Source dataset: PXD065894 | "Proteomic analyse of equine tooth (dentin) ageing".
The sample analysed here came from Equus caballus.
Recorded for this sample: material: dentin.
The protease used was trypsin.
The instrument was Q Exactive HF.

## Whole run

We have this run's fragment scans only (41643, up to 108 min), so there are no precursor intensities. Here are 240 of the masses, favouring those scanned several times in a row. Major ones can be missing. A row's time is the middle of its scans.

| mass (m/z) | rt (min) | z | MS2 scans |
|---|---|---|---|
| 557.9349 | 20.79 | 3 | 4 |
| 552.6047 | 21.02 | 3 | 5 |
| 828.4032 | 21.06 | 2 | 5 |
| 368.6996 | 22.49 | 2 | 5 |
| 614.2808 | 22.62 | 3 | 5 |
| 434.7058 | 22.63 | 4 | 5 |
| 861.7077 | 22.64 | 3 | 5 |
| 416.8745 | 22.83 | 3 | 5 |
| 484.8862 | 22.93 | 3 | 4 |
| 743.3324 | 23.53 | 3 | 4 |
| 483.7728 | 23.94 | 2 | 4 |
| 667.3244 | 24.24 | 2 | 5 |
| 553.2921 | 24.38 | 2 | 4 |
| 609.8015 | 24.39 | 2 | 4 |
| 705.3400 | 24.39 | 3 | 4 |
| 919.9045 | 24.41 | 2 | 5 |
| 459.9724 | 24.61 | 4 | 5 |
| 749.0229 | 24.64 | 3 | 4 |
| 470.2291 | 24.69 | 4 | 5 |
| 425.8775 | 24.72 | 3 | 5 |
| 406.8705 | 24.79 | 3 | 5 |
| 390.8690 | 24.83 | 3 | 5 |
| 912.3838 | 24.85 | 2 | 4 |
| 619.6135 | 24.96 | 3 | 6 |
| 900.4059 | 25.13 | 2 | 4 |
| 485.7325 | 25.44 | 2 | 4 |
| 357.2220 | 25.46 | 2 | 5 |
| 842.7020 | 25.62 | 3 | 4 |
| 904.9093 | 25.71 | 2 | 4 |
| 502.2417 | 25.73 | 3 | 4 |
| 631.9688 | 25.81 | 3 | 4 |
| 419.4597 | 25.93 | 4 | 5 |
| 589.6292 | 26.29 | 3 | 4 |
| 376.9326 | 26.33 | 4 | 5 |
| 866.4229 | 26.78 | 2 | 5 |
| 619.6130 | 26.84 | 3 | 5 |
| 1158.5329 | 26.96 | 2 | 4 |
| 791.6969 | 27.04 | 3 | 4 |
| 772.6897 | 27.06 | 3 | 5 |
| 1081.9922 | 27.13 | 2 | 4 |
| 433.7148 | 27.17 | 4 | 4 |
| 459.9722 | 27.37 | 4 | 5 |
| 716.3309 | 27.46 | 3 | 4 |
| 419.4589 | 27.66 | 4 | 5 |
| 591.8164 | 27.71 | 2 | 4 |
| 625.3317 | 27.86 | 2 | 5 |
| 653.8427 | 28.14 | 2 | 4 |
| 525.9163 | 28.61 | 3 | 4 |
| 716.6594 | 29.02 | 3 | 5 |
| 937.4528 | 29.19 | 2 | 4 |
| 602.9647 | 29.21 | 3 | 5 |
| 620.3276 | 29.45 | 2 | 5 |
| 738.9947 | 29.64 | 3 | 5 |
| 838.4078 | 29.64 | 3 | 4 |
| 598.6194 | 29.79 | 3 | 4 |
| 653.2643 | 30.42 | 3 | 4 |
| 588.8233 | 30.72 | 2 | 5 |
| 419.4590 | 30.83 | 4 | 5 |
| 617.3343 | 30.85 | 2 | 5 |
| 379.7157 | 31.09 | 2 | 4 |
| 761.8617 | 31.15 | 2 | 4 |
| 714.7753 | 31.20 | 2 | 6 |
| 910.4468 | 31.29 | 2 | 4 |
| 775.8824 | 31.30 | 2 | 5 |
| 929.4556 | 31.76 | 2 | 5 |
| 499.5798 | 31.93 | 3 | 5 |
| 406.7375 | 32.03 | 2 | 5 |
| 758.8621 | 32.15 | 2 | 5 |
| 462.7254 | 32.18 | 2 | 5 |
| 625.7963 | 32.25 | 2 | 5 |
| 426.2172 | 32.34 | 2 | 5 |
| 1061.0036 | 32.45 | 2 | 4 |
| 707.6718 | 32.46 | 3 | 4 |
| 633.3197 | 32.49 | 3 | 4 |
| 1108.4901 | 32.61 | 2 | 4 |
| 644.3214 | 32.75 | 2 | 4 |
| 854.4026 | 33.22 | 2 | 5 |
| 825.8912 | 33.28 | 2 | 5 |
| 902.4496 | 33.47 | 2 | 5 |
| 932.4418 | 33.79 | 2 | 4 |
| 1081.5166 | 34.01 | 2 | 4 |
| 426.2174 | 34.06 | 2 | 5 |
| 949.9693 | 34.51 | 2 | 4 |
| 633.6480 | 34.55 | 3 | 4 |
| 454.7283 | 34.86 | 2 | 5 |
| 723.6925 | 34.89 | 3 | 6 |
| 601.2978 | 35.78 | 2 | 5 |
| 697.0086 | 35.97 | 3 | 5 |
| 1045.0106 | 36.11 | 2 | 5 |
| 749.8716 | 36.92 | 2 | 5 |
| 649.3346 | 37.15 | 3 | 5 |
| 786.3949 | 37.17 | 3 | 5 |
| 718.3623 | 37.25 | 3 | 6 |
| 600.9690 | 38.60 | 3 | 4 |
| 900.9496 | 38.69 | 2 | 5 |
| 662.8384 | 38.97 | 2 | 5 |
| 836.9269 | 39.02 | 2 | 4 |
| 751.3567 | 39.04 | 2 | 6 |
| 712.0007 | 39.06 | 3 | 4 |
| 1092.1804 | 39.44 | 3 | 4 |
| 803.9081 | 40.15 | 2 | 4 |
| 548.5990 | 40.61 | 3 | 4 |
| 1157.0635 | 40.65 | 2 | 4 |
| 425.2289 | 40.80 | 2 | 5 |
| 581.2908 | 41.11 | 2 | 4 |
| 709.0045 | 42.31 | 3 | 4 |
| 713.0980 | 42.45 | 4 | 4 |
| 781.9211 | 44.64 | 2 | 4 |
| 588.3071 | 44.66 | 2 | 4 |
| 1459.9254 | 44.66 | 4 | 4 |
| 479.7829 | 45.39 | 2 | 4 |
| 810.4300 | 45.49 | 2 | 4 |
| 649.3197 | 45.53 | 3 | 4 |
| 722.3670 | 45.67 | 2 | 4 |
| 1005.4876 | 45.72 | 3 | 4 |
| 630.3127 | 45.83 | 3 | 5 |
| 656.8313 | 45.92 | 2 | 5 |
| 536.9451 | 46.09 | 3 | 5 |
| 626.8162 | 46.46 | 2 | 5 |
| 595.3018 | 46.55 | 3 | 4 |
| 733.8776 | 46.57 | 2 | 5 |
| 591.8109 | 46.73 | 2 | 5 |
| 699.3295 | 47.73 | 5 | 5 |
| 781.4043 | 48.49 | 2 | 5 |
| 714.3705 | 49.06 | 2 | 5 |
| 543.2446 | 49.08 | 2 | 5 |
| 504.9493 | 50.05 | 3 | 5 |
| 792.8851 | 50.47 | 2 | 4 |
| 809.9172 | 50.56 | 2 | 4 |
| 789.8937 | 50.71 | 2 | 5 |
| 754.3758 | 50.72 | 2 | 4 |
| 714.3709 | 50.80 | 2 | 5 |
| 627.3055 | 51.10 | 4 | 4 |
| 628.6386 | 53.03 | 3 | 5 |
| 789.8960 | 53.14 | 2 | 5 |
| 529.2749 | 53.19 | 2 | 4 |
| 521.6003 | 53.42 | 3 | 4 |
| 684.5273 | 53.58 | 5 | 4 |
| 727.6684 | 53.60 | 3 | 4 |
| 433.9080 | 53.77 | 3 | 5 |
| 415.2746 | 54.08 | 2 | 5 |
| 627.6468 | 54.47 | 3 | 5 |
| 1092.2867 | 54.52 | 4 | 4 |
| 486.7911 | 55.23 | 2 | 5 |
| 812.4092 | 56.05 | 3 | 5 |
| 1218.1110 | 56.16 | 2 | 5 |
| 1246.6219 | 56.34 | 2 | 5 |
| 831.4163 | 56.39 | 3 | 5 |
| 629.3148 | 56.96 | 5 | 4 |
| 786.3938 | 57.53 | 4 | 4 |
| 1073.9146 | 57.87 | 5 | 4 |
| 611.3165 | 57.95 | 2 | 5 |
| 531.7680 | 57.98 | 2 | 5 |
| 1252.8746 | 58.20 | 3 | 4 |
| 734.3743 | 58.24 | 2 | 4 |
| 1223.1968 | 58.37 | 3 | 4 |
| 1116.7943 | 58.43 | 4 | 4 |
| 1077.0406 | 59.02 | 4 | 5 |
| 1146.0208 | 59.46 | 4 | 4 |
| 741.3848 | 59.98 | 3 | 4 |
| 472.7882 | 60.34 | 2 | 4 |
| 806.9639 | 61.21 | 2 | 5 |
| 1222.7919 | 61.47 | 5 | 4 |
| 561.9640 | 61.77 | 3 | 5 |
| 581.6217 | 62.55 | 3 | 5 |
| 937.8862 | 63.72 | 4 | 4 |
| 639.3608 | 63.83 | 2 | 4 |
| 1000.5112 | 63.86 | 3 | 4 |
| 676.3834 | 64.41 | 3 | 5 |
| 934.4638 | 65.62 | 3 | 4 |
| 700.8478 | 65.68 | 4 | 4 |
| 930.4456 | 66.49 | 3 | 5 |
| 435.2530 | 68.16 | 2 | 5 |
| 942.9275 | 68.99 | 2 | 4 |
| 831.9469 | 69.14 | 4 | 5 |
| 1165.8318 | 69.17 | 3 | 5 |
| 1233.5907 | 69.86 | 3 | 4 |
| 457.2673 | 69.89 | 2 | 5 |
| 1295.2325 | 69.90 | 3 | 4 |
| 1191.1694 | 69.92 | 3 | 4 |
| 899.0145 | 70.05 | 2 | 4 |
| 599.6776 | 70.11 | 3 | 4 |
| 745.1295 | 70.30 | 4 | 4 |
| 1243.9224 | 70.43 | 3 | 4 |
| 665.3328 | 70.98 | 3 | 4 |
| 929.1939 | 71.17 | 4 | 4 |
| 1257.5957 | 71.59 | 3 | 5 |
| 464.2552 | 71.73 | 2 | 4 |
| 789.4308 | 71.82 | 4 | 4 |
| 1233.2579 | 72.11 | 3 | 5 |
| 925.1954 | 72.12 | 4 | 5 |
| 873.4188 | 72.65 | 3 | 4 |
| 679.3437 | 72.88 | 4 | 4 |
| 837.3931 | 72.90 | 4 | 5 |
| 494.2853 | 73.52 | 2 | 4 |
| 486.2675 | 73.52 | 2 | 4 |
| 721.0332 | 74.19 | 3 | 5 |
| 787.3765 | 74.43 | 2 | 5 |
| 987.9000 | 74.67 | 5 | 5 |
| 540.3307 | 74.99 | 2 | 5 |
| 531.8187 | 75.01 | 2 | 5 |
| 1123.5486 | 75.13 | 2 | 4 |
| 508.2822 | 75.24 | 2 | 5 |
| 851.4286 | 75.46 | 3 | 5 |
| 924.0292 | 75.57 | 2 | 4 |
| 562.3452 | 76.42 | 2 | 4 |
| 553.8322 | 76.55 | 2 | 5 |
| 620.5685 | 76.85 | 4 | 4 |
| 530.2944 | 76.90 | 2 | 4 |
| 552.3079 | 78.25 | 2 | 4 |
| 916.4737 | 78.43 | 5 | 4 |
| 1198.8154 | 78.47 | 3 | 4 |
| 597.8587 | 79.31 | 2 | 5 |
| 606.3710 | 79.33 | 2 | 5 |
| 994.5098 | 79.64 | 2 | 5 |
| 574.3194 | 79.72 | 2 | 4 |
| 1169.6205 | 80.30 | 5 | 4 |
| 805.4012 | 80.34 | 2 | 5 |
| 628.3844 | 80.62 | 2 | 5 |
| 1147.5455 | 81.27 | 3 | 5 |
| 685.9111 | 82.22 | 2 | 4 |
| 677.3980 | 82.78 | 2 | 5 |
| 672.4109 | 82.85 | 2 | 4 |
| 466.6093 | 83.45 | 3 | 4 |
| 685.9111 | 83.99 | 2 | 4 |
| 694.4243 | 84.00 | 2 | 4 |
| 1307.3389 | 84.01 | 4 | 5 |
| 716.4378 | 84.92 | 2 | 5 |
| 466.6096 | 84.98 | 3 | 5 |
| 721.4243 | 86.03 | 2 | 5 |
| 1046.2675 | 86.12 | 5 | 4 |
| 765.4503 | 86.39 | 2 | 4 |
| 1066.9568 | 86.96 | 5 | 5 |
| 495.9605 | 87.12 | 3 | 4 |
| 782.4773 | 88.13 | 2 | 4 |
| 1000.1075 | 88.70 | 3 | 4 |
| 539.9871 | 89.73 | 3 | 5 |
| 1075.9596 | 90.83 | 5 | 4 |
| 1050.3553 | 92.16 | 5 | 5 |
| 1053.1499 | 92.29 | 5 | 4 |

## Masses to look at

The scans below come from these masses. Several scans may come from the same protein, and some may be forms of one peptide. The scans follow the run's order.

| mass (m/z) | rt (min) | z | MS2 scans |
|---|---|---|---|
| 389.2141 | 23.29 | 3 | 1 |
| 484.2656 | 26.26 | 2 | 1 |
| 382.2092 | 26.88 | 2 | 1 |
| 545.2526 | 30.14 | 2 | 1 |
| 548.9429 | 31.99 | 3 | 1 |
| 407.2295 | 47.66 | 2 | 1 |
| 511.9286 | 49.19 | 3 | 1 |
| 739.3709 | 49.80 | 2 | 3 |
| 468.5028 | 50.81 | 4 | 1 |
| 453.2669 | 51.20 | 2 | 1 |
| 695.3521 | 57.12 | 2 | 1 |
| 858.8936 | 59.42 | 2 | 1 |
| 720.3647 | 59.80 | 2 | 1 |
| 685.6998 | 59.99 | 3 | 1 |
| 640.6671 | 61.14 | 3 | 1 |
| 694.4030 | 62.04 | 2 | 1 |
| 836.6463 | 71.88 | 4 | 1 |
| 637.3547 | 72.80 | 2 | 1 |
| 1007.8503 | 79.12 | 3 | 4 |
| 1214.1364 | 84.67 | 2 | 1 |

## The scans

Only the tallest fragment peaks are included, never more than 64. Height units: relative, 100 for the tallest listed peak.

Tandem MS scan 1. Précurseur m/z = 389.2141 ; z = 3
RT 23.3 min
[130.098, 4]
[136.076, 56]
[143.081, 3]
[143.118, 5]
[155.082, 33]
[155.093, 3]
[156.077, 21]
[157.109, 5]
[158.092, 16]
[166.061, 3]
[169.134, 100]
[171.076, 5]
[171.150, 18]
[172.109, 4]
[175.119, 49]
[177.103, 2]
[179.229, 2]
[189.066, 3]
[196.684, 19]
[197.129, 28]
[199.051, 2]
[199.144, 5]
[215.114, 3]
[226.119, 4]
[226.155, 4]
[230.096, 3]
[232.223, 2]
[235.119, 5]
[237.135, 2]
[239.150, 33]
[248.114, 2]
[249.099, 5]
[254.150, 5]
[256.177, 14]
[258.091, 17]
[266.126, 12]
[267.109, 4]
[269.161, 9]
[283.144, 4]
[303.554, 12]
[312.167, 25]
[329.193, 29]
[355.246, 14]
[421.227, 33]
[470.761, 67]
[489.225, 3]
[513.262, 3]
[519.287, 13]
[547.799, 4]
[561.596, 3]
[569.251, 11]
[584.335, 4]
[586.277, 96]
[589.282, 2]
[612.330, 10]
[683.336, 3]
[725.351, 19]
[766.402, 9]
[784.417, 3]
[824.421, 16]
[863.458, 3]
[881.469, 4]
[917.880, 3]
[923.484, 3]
Fragment ions: 175.119 (y(1) +R), 329.193 (y(3) +PG), 489.225 (y(4) +C[Carbamidomethyl]), 586.277 (y(5) +P), 421.227 (y(7)++ +VR), 470.761 (y(8)++ +V), 519.287 (y(9)++ +P), 547.799 (y(10)++ +G), 226.119 (b(3) +AGP), 157.109 (y(1)-H2O), 158.092 (y(1)-NH3), 215.114 (y(2)-NH3), 312.167 (y(3)-NH3), 569.251 (y(5)-NH3), 725.351 (y(6)-NH3), 824.421 (y(7)-NH3), 923.484 (y(8)-NH3), 155.082 (int. GP), 169.134 (int. PV-CO), 171.150 (int. VV-CO), 197.129 (int. PV), 199.144 (int. VV), 230.096 (int. PC[Carbamidomethyl]-CO), 254.150 (int. GPV), 256.177 (int. VR), 258.091 (int. PC[Carbamidomethyl]), 355.246 (int. VVR), 513.262 (int. VRPC[Carbamidomethyl])
Ranked matches: {"AGPVVRPC[Carbamidomethyl]PGR": 0.99}

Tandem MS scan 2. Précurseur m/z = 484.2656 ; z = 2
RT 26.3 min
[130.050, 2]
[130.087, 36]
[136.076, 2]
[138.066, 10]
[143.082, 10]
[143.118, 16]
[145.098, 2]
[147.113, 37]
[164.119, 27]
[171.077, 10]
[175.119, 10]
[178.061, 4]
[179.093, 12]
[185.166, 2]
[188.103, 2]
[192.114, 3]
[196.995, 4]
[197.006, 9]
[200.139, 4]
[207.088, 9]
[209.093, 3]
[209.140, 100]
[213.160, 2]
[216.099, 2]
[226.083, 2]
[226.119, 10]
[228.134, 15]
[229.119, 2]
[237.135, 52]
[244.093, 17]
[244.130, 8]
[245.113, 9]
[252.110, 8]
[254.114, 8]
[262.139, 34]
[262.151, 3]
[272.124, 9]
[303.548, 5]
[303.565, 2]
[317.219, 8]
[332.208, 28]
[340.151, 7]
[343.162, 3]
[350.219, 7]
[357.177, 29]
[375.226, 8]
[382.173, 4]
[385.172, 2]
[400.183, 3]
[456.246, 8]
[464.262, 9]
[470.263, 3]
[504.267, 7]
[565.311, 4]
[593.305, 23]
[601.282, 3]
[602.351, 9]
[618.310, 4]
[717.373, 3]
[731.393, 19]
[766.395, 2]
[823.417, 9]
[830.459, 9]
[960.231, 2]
Fragment ions: 147.113 (y(1) +K), 262.139 (y(2) +D), 375.226 (y(3) +I), 504.267 (y(4) +Q[Deamidated]), 618.310 (y(5) +N), 731.393 (y(6) +L), 830.459 (y(7) +V), 237.135 (b(2) +HV), 350.219 (b(3) +L), 464.262 (b(4) +N), 593.305 (b(5) +Q[Deamidated]), 130.087 (y(1)-NH3), 244.130 (y(2)-H2O), 245.113 (y(2)-NH3), 601.282 (y(5)-NH3), 332.208 (b(3)-H2O), 209.140 (a(2)), 565.311 (a(5)), 185.166 (int. VL-CO), 200.139 (int. LN-CO), 213.160 (int. VL), 216.099 (int. NQ[Deamidated]-CO), 228.134 (int. LN), 229.119 (int. ID), 244.093 (int. NQ[Deamidated]), 357.177 (int. LNQ[Deamidated]), 456.246 (int. VLNQ[Deamidated]), 470.263 (int. LNQ[Deamidated]I)
Ranked matches: {"HVLNQ[Deamidated]IDK": 0.99}

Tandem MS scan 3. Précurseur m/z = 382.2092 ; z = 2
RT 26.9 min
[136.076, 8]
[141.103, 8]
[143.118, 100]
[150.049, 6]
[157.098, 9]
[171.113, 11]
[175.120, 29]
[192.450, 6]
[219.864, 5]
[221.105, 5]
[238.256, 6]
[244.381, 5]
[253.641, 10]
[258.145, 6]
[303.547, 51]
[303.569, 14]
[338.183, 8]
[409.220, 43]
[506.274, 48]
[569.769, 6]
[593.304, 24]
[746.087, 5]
Fragment ions: 175.120 (y(1) +R), 338.183 (y(2) +Y), 409.220 (y(3) +A), 506.274 (y(4) +P), 253.641 (y(4)++), 593.304 (y(5) +S), 171.113 (b(2) +GL), 258.145 (b(3) +S), 143.118 (a(2)), 136.076 (imm(Y))
Ranked matches: {"GLSPAYR": 0.98}

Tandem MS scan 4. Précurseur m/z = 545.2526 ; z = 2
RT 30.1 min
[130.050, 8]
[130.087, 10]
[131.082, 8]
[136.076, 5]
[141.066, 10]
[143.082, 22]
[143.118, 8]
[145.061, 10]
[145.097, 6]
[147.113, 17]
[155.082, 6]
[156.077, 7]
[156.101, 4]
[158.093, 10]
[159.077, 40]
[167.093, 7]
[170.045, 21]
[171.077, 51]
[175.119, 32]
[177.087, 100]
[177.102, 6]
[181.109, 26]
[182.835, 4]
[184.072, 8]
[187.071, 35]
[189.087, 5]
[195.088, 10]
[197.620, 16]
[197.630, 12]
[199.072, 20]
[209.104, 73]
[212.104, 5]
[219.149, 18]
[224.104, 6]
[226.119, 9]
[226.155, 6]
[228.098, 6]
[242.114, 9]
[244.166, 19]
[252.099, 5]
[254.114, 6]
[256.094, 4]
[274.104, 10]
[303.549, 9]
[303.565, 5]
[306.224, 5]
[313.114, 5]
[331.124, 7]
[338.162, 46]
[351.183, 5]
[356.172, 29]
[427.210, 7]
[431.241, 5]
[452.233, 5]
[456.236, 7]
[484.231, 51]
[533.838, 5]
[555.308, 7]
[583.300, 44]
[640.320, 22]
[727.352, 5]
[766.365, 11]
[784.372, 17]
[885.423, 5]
Fragment ions: 177.087 (y(2) +SA), 209.104 (b(2) +HA), 356.172 (b(3) +F), 427.210 (b(4) +A), 484.231 (b(5) +G), 583.300 (b(6) +V), 640.320 (b(7) +G), 727.352 (b(8) +S), 784.372 (b(9) +G), 159.077 (y(2)-H2O), 338.162 (b(3)-H2O), 766.365 (b(9)-H2O), 181.109 (a(2)), 456.236 (a(5)), 555.308 (a(6)), 145.061 (int. GS), 187.071 (int. GE), 256.094 (int. SGE-H2O), 274.104 (int. SGE), 331.124 (int. GSGE)
Ranked matches: {"HAFAGVGSGESA": 0.99}

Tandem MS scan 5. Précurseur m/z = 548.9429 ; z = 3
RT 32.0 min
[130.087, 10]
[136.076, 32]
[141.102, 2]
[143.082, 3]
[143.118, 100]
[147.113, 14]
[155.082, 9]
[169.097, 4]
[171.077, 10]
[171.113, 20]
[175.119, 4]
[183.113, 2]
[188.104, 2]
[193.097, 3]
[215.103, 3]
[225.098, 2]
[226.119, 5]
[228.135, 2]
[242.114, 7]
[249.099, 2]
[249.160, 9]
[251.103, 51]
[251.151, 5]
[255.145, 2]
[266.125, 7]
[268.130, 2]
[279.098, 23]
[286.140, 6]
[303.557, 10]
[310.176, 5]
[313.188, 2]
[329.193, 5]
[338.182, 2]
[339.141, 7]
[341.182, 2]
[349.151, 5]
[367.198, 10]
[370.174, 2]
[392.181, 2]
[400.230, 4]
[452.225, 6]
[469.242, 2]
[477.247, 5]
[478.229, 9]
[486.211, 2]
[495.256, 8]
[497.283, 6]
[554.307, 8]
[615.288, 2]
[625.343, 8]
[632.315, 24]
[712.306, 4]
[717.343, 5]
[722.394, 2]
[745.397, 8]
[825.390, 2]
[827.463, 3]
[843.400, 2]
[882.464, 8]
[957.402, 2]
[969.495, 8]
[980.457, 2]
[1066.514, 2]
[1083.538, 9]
Fragment ions: 147.113 (y(1) +K), 310.176 (y(2) +Y), 367.198 (y(3) +G), 495.256 (y(4) +Q), 632.315 (y(5) +H), 745.397 (y(6) +I), 882.464 (y(7) +H), 969.495 (y(8) +S), 1083.538 (y(9) +N), 171.113 (b(2) +AV), 286.140 (b(3) +D), 130.087 (y(1)-NH3), 477.247 (y(4)-H2O), 478.229 (y(4)-NH3), 615.288 (y(5)-NH3), 1066.514 (y(9)-NH3), 268.130 (b(3)-H2O), 143.118 (a(2)), 215.103 (int. VD), 225.098 (int. SH), 228.135 (int. IN), 251.103 (int. DY-CO), 251.151 (int. HI), 266.125 (int. HQ), 279.098 (int. DY), 338.182 (int. SHI), 339.141 (int. NSH), 349.151 (int. QGY), 392.181 (int. DYI), 452.225 (int. INSH), 486.211 (int. HQGY), 136.076 (imm(Y))
Ranked matches: {"AVDYINSHIHQGYK": 0.99}

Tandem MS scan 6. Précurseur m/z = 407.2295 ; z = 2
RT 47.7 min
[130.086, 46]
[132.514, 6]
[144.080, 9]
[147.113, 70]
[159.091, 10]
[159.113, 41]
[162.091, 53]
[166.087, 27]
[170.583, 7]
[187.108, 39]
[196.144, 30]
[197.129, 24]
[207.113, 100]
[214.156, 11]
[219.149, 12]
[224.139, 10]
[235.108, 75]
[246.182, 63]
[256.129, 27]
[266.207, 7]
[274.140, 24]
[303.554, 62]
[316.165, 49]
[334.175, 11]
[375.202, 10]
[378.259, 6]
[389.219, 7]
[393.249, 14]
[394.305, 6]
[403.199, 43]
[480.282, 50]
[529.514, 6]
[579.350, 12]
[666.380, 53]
Fragment ions: 147.113 (y(1) +K), 246.182 (y(2) +V), 393.249 (y(3) +F), 480.282 (y(4) +S), 579.350 (y(5) +V), 666.380 (y(6) +S), 235.108 (b(2) +FS), 334.175 (b(3) +V), 130.086 (y(1)-NH3), 316.165 (b(3)-H2O), 403.199 (b(4)-H2O), 207.113 (a(2)), 159.113 (int. SV-CO), 187.108 (int. SV), 256.129 (int. SVS-H2O), 274.140 (int. SVS)
Ranked matches: {"FSVSFVK": 0.99}

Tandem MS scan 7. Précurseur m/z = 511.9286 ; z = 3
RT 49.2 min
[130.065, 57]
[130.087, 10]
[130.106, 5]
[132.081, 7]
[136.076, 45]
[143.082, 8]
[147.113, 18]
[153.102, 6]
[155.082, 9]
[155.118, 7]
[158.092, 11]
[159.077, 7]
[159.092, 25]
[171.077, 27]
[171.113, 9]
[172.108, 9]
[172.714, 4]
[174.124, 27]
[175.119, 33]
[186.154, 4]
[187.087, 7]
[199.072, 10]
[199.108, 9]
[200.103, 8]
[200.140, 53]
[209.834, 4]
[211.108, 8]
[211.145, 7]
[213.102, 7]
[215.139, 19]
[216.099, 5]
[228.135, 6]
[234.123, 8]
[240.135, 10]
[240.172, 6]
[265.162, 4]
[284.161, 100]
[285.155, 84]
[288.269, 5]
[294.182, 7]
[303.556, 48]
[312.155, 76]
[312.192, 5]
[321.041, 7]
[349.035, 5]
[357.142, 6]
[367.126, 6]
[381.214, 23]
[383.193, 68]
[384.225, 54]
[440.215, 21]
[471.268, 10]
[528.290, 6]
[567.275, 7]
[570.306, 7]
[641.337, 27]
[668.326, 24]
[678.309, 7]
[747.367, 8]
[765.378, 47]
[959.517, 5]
Fragment ions: 147.113 (y(1) +K), 294.182 (y(2) +F), 381.214 (y(3) +S), 567.275 (y(5) +GE), 668.326 (y(6) +T), 765.378 (y(7) +P), 383.193 (y(7)++), 285.155 (b(2) +[Carbamidomethyl]-VQ), 384.225 (b(3) +V), 570.306 (b(4) +W), 641.337 (b(5) +A), 130.087 (y(1)-NH3), 747.367 (y(7)-H2O), 159.092 (imm(W))
Ranked matches: {"[Carbamidomethyl]-VQVWAQPTGESFK": 0.75}

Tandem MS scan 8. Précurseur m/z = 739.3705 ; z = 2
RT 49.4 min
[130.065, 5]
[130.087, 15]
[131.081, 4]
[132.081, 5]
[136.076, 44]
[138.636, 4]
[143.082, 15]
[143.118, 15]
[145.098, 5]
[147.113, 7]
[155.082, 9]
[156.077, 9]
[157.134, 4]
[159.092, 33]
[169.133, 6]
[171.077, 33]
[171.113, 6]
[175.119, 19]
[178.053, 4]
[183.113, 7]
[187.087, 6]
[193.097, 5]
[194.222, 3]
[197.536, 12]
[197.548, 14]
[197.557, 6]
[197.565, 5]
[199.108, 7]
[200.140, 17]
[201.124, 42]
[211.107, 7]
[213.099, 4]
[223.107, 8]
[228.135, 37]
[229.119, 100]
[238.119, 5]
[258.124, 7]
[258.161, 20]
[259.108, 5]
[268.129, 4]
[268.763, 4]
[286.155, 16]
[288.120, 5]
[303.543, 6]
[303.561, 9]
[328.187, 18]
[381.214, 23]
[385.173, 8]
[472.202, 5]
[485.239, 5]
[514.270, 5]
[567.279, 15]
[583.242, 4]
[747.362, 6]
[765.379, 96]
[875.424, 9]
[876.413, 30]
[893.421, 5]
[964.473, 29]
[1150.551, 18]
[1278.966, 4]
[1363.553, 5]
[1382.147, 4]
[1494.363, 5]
Fragment ions: 147.113 (y(1) +K), 381.214 (y(3) +SF), 567.279 (y(5) +GE), 765.379 (y(7) +PT), 964.473 (y(9) +AQ), 1150.551 (y(10) +W), 229.119 (b(2) +VQ[Deamidated]), 328.187 (b(3) +V), 514.270 (b(4) +W), 130.087 (y(1)-NH3), 747.362 (y(7)-H2O), 875.424 (y(8)-H2O), 876.413 (y(8)-NH3), 211.107 (b(2)-H2O), 201.124 (a(2)), 171.113 (int. PT-CO), 199.108 (int. PT), 258.124 (int. WA), 258.161 (int. VW-CO), 286.155 (int. VW), 288.120 (int. TGE), 385.173 (int. PTGE), 472.202 (int. PTGES), 159.092 (imm(W))
Ranked matches: {"VQ[Deamidated]VWAQPTGESFK": 0.95}

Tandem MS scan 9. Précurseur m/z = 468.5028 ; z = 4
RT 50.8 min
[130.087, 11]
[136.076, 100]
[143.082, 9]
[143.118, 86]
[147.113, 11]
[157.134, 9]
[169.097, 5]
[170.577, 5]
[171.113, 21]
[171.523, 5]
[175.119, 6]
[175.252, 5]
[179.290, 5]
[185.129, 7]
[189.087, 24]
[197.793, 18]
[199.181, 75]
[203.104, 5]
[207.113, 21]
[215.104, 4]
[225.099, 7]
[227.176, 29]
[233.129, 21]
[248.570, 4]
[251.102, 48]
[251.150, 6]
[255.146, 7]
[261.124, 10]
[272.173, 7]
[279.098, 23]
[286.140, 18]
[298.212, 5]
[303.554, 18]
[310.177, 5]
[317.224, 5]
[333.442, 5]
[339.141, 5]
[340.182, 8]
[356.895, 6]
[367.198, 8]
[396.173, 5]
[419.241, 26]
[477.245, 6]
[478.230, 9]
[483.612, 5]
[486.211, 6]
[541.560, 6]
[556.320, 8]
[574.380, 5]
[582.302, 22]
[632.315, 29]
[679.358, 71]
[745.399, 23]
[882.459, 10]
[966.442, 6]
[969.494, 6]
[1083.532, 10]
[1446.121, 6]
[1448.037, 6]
Against scan 5, this peptide measures about 226.18 Da heavier. The peaks in common include scan 5's y(1), y(2), y(3), y(5), y(6), y(7), y(8) and y(9).
Fragment ions: 147.113 (y(1) +K), 310.177 (y(2) +Y), 367.198 (y(3) +G), 632.315 (y(5) +HQ), 745.399 (y(6) +I), 882.459 (y(7) +H), 969.494 (y(8) +S), 1083.532 (y(9) +N), 227.176 (b(2) +LL), 298.212 (b(3) +A), 130.087 (y(1)-NH3), 477.245 (y(4)-H2O), 478.230 (y(4)-NH3), 199.181 (a(2)), 286.140 (int. AVD), 339.141 (int. NSH), 486.211 (int. HQGY), 136.076 (imm(Y))
Ranked matches: {"LLAVDYINSHIHQGYK": 0.99}

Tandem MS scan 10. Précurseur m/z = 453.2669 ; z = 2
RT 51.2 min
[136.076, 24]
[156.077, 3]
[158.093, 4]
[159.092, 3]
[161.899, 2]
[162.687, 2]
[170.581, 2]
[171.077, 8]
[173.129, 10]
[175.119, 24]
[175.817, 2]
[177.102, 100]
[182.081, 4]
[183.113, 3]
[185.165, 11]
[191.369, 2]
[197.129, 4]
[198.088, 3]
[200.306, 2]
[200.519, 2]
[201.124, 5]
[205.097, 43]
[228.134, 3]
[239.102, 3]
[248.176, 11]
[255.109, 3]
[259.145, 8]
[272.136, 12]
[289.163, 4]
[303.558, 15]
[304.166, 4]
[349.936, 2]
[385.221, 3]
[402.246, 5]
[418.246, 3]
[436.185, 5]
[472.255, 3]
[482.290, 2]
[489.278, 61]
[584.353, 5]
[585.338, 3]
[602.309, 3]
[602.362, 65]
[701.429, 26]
Fragment ions: 175.119 (y(1) +R), 289.163 (y(2) +N), 402.246 (y(3) +L), 489.278 (y(4) +S), 602.362 (y(5) +L), 701.429 (y(6) +V), 205.097 (b(2) +GF), 304.166 (b(3) +V), 158.093 (y(1)-NH3), 272.136 (y(2)-NH3), 385.221 (y(3)-NH3), 472.255 (y(4)-NH3), 584.353 (y(5)-H2O), 585.338 (y(5)-NH3), 177.102 (a(2)), 173.129 (int. LS-CO), 183.113 (int. LS-H2O), 201.124 (int. LS), 228.134 (int. LN)
Ranked matches: {"GFVLSLNR": 0.99}

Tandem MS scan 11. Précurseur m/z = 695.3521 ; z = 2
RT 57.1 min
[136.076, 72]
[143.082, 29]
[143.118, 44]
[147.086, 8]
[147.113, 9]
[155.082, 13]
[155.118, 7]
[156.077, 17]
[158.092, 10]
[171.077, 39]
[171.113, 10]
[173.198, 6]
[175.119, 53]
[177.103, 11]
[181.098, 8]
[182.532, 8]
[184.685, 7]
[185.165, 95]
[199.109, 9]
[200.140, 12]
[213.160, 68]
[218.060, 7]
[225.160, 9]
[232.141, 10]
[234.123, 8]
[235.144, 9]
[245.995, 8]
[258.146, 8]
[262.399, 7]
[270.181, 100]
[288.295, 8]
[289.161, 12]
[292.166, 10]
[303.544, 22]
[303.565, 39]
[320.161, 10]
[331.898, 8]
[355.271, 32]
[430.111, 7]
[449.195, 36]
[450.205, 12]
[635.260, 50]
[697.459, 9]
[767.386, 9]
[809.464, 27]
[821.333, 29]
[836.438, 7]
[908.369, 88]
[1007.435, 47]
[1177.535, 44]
Fragment ions: 175.119 (y(1) +R), 232.141 (y(2) +G), 449.195 (y(4) +GC[Carbamidomethyl]), 635.260 (y(6) +GE), 821.333 (y(7) +W), 908.369 (y(8) +S), 1007.435 (y(9) +V), 1177.535 (y(11) +GL), 213.160 (b(2) +LV), 270.181 (b(3) +G), 158.092 (y(1)-NH3), 185.165 (a(2)), 143.118 (int. GL-CO), 171.113 (int. GL), 218.060 (int. GC[Carbamidomethyl])
Ranked matches: {"LVGLVSWGEGC[Carbamidomethyl]GR": 0.99}

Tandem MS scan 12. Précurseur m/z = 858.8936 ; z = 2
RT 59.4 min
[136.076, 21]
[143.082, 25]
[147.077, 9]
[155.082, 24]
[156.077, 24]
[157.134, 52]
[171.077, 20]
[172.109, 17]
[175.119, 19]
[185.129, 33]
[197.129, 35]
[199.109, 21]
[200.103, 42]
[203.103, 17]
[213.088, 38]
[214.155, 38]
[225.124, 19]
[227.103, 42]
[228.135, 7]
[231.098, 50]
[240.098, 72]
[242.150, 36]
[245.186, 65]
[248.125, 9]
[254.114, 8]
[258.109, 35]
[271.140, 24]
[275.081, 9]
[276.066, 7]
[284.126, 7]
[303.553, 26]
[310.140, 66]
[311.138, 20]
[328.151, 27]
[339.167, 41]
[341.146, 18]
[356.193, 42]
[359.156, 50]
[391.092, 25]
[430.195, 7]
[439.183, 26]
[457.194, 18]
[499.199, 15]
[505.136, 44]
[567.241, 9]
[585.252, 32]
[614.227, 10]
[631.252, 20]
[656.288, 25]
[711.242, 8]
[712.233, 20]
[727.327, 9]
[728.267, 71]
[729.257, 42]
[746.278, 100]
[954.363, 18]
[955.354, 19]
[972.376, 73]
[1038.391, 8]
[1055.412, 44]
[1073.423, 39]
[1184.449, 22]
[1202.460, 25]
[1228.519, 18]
Fragment ions: 245.186 (y(2) +LL), 242.150 (b(2) +QL), 356.193 (b(3) +N), 631.252 (b(5) +C[Carbamidomethyl]D), 746.278 (b(6) +D), 972.376 (b(8) +PE), 1073.423 (b(9) +T), 1202.460 (b(10) +E), 225.124 (b(2)-NH3), 339.167 (b(3)-NH3), 499.199 (b(4)-NH3), 614.227 (b(5)-NH3), 728.267 (b(6)-H2O), 729.257 (b(6)-NH3), 954.363 (b(8)-H2O), 955.354 (b(8)-NH3), 1055.412 (b(9)-H2O), 1184.449 (b(10)-H2O), 214.155 (a(2)), 271.140 (int. QAA), 310.140 (int. PET-H2O), 328.151 (int. PET), 341.146 (int. TEQ-H2O), 359.156 (int. TEQ), 391.092 (int. C[Carbamidomethyl]DD), 430.195 (int. TEQA), 457.194 (int. PETE), 505.136 (int. NC[Carbamidomethyl]DD), 585.252 (int. PETEQ), 656.288 (int. PETEQA)
Ranked matches: {"QLNC[Carbamidomethyl]DDPETEQAALL": 0.99}

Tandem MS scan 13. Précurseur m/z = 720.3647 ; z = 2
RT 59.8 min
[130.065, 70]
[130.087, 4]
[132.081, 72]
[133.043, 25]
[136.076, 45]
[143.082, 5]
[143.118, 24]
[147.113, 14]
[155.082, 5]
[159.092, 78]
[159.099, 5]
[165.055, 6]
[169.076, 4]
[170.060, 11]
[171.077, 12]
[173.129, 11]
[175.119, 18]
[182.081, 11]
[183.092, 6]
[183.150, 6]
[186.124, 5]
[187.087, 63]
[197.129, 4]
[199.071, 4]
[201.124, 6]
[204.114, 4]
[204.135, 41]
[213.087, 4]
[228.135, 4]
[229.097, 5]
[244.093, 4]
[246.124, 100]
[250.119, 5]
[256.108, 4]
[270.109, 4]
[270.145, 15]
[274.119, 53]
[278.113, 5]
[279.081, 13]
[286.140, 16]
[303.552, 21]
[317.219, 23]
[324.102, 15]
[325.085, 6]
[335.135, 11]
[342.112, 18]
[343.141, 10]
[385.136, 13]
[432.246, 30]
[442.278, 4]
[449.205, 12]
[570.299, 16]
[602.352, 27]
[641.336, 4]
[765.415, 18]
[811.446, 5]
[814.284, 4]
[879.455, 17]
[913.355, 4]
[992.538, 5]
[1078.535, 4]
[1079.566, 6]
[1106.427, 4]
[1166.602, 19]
Fragment ions: 147.113 (y(1) +K), 204.135 (y(2) +G), 317.219 (y(3) +L), 432.246 (y(4) +D), 602.352 (y(6) +GI), 765.415 (y(7) +Y), 879.455 (y(8) +N), 992.538 (y(9) +L), 1079.566 (y(10) +S), 1166.602 (y(11) +S), 274.119 (b(2) +SW), 130.087 (y(1)-NH3), 186.124 (y(2)-H2O), 256.108 (b(2)-H2O), 343.141 (b(3)-H2O), 246.124 (a(2)), 173.129 (int. SL-CO), 201.124 (int. SL), 228.135 (int. LN), 250.119 (int. NY-CO), 278.113 (int. NY), 286.140 (int. GID), 335.135 (int. NYG), 449.205 (int. YGID), 136.076 (imm(Y)), 159.092 (imm(W))
Ranked matches: {"SWSSLNYGIDLGK": 0.98}

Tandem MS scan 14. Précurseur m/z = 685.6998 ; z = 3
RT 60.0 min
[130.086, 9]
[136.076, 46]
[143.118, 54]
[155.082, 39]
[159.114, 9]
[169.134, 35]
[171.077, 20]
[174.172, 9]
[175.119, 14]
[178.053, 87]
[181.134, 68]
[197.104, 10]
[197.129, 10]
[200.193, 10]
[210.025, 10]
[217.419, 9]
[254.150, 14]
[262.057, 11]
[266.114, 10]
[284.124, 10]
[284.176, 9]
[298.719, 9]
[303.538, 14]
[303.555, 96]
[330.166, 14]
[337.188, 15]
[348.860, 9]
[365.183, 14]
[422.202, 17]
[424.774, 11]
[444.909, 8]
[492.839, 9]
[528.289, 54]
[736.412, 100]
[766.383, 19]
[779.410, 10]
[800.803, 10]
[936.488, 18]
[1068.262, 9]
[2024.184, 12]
Fragment ions: -
Ranked matches: no peptide assigned

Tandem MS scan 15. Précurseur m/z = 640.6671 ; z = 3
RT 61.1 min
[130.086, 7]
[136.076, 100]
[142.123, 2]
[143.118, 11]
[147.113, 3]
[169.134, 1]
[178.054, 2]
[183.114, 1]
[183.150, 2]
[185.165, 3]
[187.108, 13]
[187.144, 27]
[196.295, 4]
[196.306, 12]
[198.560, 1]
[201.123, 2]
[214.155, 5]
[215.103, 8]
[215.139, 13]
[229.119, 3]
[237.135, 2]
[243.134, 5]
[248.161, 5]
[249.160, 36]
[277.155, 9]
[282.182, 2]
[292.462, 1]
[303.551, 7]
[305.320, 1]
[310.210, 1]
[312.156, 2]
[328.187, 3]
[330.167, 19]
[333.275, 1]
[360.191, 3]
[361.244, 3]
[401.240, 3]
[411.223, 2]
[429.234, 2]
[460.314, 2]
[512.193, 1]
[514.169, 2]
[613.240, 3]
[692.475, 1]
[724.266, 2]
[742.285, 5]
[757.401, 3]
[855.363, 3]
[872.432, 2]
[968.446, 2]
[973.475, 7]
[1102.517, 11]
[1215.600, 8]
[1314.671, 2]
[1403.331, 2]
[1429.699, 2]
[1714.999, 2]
Fragment ions: 147.113 (y(1) +K), 248.161 (y(2) +T), 361.244 (y(3) +L), 460.314 (y(4) +V), 757.401 (y(6) +C[Carbamidomethyl]H), 872.432 (y(7) +D), 973.475 (y(8) +T), 1102.517 (y(9) +E), 1215.600 (y(10) +L), 1314.671 (y(11) +V), 1429.699 (y(12) +D), 277.155 (b(2) +YL), 130.086 (y(1)-NH3), 360.191 (b(3)-H2O), 249.160 (a(2)), 187.108 (int. DV-CO), 187.144 (int. LT-CO), 201.123 (int. LD-CO), 215.103 (int. DV), 215.139 (int. LT), 229.119 (int. LD), 237.135 (int. HV), 243.134 (int. LE), 312.156 (int. TLD-H2O), 328.187 (int. LDV), 330.167 (int. TLD), 429.234 (int. TLDV), 512.193 (int. DC[Carbamidomethyl]HV), 514.169 (int. TDC[Carbamidomethyl]H), 136.076 (imm(Y))
Ranked matches: {"YLTLDVLETDC[Carbamidomethyl]HVLTK": 0.99}

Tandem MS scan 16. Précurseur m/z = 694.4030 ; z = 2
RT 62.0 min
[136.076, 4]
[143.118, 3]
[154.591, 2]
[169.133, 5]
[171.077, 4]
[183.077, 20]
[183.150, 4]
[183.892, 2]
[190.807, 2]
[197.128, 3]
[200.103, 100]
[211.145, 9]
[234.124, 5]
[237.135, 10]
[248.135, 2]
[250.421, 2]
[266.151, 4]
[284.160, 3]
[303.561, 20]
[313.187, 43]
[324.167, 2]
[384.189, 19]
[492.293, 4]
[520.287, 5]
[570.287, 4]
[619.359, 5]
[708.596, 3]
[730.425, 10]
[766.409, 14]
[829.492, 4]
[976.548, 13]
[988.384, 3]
Fragment ions: 384.189 (y(3) +HVE), 570.287 (y(5) +SV), 766.409 (y(7) +PV), 976.548 (y(9) +PL), 200.103 (b(2) +AQ), 313.187 (b(3) +L), 183.077 (b(2)-NH3), 169.133 (int. VP-CO), 183.150 (int. PL-CO), 197.128 (int. VP), 211.145 (int. PL), 237.135 (int. VH), 266.151 (int. PVS-H2O), 284.160 (int. PVS), 324.167 (int. SVH), 520.287 (int. PVSVH), 619.359 (int. PVSVHV)
Ranked matches: {"AQLVPLPVSVHVE": 0.99}

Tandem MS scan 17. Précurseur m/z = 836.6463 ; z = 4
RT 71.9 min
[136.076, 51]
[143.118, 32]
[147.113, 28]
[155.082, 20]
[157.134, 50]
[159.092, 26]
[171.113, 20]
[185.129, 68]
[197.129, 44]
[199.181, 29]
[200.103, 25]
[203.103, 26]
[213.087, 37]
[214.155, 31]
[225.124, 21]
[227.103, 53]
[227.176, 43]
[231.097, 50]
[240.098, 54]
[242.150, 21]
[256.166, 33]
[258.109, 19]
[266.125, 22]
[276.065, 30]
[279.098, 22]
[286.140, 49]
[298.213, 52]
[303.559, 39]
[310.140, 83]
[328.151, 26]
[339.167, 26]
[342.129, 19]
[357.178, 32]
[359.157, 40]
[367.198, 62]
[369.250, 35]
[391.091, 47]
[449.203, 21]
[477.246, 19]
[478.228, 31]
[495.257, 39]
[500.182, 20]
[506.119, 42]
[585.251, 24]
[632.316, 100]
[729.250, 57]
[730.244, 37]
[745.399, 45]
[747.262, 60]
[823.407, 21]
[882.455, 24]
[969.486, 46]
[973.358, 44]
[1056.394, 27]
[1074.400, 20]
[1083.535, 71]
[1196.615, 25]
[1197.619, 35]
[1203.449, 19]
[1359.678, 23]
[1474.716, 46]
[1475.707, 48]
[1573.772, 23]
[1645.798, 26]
Against scan 9, the neutral mass is about 1472.57 Da heavier. Shared peaks include that scan's y(1), y(3), y(5), y(6), y(7), y(8) and y(9).
Fragment ions: 147.113 (y(1) +K), 367.198 (y(3) +GY), 495.257 (y(4) +Q), 632.316 (y(5) +H), 745.399 (y(6) +I), 882.455 (y(7) +H), 969.486 (y(8) +S), 1083.535 (y(9) +N), 1196.615 (y(10) +I), 1359.678 (y(11) +Y), 1474.716 (y(12) +D), 1573.772 (y(13) +V), 242.150 (b(2) +QL), 357.178 (b(3) +N[Deamidated]), 747.262 (b(6) +C[Carbamidomethyl]DD), 973.358 (b(8) +PE), 1074.400 (b(9) +T), 1203.449 (b(10) +E), 477.246 (y(4)-H2O), 478.228 (y(4)-NH3), 225.124 (b(2)-NH3), 339.167 (b(3)-H2O), 500.182 (b(4)-NH3), 729.250 (b(6)-H2O), 1056.394 (b(9)-H2O), 214.155 (a(2)), 143.118 (int. AV-CO), 157.134 (int. AL-CO), 171.113 (int. AV), 185.129 (int. AL), 199.181 (int. LL-CO), 200.103 (int. QA), 203.103 (int. ET-CO), 213.087 (int. DP), 227.103 (int. PE), 227.176 (int. LL), 231.097 (int. ET), 240.098 (int. EQ-H2O), 256.166 (int. AAL), 258.109 (int. EQ), 266.125 (int. HQ), 276.065 (int. N[Deamidated]C[Carbamidomethyl]), 279.098 (int. DY), 286.140 (int. AVD), 298.213 (int. ALL), 310.140 (int. PET-H2O), 328.151 (int. PET), 342.129 (int. DPE), 359.157 (int. TEQ), 369.250 (int. AALL), 391.091 (int. N[Deamidated]C[Carbamidomethyl]D), 449.203 (int. AVDY), 506.119 (int. N[Deamidated]C[Carbamidomethyl]DD), 585.251 (int. PETEQ), 136.076 (imm(Y)), 1197.619 (y(10) M+1), 1475.707 (y(12) M+1)
Ranked matches: {"QLN[Deamidated]C[Carbamidomethyl]DDPETEQAALLAVDYINSHIHQGYK": 0.95}

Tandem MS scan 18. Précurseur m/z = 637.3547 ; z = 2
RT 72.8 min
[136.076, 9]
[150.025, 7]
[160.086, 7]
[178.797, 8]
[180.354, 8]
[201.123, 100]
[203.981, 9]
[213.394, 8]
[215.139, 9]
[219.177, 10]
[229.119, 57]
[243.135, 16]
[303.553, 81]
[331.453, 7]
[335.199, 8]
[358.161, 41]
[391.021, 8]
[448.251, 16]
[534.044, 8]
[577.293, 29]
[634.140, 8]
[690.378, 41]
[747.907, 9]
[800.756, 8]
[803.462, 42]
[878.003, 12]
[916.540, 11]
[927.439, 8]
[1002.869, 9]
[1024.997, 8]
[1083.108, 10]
Fragment ions: 448.251 (y(4)), 577.293 (y(5) +Q[Deamidated]), 690.378 (y(6) +I), 803.462 (y(7) +L), 916.540 (y(8) +L), 229.119 (b(2) +DL), 358.161 (b(3) +E), 201.123 (a(2)), 215.139 (int. LE-CO), 243.135 (int. LE)
Ranked matches: {"DLELLIQ[Deamidated]TATR": 0.99}

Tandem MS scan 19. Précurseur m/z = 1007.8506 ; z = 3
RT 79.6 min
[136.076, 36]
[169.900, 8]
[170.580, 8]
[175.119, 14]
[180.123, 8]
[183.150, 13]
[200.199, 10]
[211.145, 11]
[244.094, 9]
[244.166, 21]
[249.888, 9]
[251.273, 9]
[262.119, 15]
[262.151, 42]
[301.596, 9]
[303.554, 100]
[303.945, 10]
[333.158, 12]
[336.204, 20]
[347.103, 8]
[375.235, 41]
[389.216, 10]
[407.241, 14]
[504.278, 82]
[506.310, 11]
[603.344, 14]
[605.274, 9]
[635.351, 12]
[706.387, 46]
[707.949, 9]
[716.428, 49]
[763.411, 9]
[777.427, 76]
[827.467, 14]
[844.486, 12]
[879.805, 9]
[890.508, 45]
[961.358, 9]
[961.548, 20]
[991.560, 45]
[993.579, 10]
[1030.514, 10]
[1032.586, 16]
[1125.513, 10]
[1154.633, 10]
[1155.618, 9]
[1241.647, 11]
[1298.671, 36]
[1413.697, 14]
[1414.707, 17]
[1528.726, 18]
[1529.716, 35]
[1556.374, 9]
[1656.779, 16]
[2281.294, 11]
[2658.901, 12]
Fragment ions: 175.119 (y(1) +R), 262.151 (y(2) +S), 375.235 (y(3) +I), 504.278 (y(4) +E), 603.344 (y(5) +V), 716.428 (y(6) +L), 844.486 (y(7) +Q), 991.560 (y(8) +F), 1154.633 (y(9) +Y), 1241.647 (y(10) +S), 1298.671 (y(11) +G), 1413.697 (y(12) +N[Deamidated]), 336.204 (b(3) +VVH), 407.241 (b(4) +A), 506.310 (b(5) +V), 635.351 (b(6) +E), 706.387 (b(7) +A), 777.427 (b(8) +A), 389.216 (b(8)++), 890.508 (b(9) +L), 961.548 (b(10) +A), 1032.586 (b(11) +A), 827.467 (y(7)-NH3), 1414.707 (b(27)-NH3++), 262.119 (int. FN), 333.158 (int. AFN), 136.076 (imm(Y))
Ranked matches: {"VVHAVEAALAAFNAQNN[Deamidated]GSYFQLVEISR picked at isotope +2": 0.90}

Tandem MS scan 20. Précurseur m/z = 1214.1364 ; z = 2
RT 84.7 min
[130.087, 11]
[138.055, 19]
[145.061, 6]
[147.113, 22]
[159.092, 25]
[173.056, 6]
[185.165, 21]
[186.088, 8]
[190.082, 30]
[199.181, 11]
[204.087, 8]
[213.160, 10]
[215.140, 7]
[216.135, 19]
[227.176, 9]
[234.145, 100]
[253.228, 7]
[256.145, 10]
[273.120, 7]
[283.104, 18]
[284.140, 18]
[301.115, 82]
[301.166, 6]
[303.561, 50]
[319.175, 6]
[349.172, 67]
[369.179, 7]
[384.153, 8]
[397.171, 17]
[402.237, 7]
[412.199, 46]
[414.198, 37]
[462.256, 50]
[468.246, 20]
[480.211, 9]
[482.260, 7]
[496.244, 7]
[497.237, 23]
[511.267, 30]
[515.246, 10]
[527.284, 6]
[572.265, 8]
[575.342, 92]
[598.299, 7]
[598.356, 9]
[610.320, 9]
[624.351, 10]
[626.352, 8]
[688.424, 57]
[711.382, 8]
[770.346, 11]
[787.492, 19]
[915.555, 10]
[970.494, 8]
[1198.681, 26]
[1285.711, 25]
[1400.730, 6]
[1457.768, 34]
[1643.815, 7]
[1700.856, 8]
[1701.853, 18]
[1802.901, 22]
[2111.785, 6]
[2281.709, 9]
Fragment ions: 147.113 (y(1) +K), 234.145 (y(2) +S), 349.172 (y(3) +D), 462.256 (y(4) +L), 575.342 (y(5) +L), 688.424 (y(6) +I), 787.492 (y(7) +V), 915.555 (y(8) +Q), 1198.681 (y(10) +PW), 1285.711 (y(11) +S), 1400.730 (y(12) +D), 1457.768 (y(13) +G), 1643.815 (y(14) +W), 1700.856 (y(15) +G), 213.160 (b(2) +LV), 626.352 (b(6)), 970.494 (b(9) +TGW), 130.087 (y(1)-NH3), 216.135 (y(2)-H2O), 496.244 (b(5)-NH3), 185.165 (a(2)), 598.356 (a(6)), 145.061 (int. N[Deamidated]G-CO), 173.056 (int. N[Deamidated]G), 186.088 (int. GQ), 199.181 (int. IL-CO), 215.140 (int. LT), 227.176 (int. IL), 256.145 (int. PW-CO), 284.140 (int. PW), 301.115 (int. N[Deamidated]GQ), 412.199 (int. PWQ), 414.198 (int. N[Deamidated]GQL), 511.267 (int. PWQV), 624.351 (int. PWQVI), 159.092 (imm(W))
Ranked matches: {"LVN[Deamidated]GQLTGWGDSPWQVILLDSK": 0.80, "LVNGQ[Deamidated]LTGWGDSPWQVILLDSK": 0.05}
These differ only in where the modification sits.

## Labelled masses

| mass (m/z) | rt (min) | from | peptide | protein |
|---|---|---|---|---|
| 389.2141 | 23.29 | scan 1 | AGPVVRPC[Carbamidomethyl]PGR | AHSG |
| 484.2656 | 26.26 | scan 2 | HVLNQ[Deamidated]IDK | AHSG |
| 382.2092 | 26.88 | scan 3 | GLSPAYR | AHSG |
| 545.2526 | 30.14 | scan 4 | HAFAGVGSGESA | AHSG |
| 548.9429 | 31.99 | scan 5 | AVDYINSHIHQGYK | AHSG |
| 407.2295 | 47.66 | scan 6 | FSVSFVK | AHSG |
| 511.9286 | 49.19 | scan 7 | [Carbamidomethyl]-VQVWAQPTGESFK (uncertain) | AHSG, if the peptide is right |
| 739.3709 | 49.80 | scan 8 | VQ[Deamidated]VWAQPTGESFK | AHSG |
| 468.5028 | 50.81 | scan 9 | LLAVDYINSHIHQGYK | AHSG |
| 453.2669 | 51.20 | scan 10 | GFVLSLNR | FETUB |
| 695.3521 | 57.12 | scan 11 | LVGLVSWGEGC[Carbamidomethyl]GR | PROC |
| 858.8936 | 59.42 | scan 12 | QLNC[Carbamidomethyl]DDPETEQAALL | AHSG |
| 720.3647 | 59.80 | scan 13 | SWSSLNYGIDLGK | CTHRC1 |
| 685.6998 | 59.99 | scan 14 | unlabelled | - |
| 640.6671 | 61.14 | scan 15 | YLTLDVLETDC[Carbamidomethyl]HVLTK | FETUB |
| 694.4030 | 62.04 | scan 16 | AQLVPLPVSVHVE | AHSG |
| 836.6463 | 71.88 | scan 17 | QLN[Deamidated]C[Carbamidomethyl]DDPETEQAALLAVDYINSHIHQGYK | AHSG |
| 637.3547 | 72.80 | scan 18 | DLELLIQ[Deamidated]TATR | NUCB1 |
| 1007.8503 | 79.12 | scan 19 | VVHAVEAALAAFNAQNN[Deamidated]GSYFQLVEISR picked at isotope +2 | AHSG |
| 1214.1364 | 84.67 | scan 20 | LVN[Deamidated]GQLTGWGDSPWQVILLDSK (site uncertain) | PROC |

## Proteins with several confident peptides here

- Scans 1, 2, 3, 4, 5, 6, 8, 9, 12, 16, 17 and 19: 12 peptides of Alpha-2-HS-glycoprotein (AHSG, A0A5F5Q0V8). These scans cover residues 22-78, 124-130, 159-199, 314-325 and 347-357 of its 363 residues. Scan 7 may belong here too.
- Scans 10 and 15: 2 peptides of Fetuin B (FETUB, F6RRV1). These scans cover residues 64-71 and 88-103 of its 371 residues.
- Scans 11 and 20: 2 peptides of Vitamin K-dependent protein C (PROC, A0A5F5PZL5). These scans cover residues 436-457 and 636-648 of its 681 residues.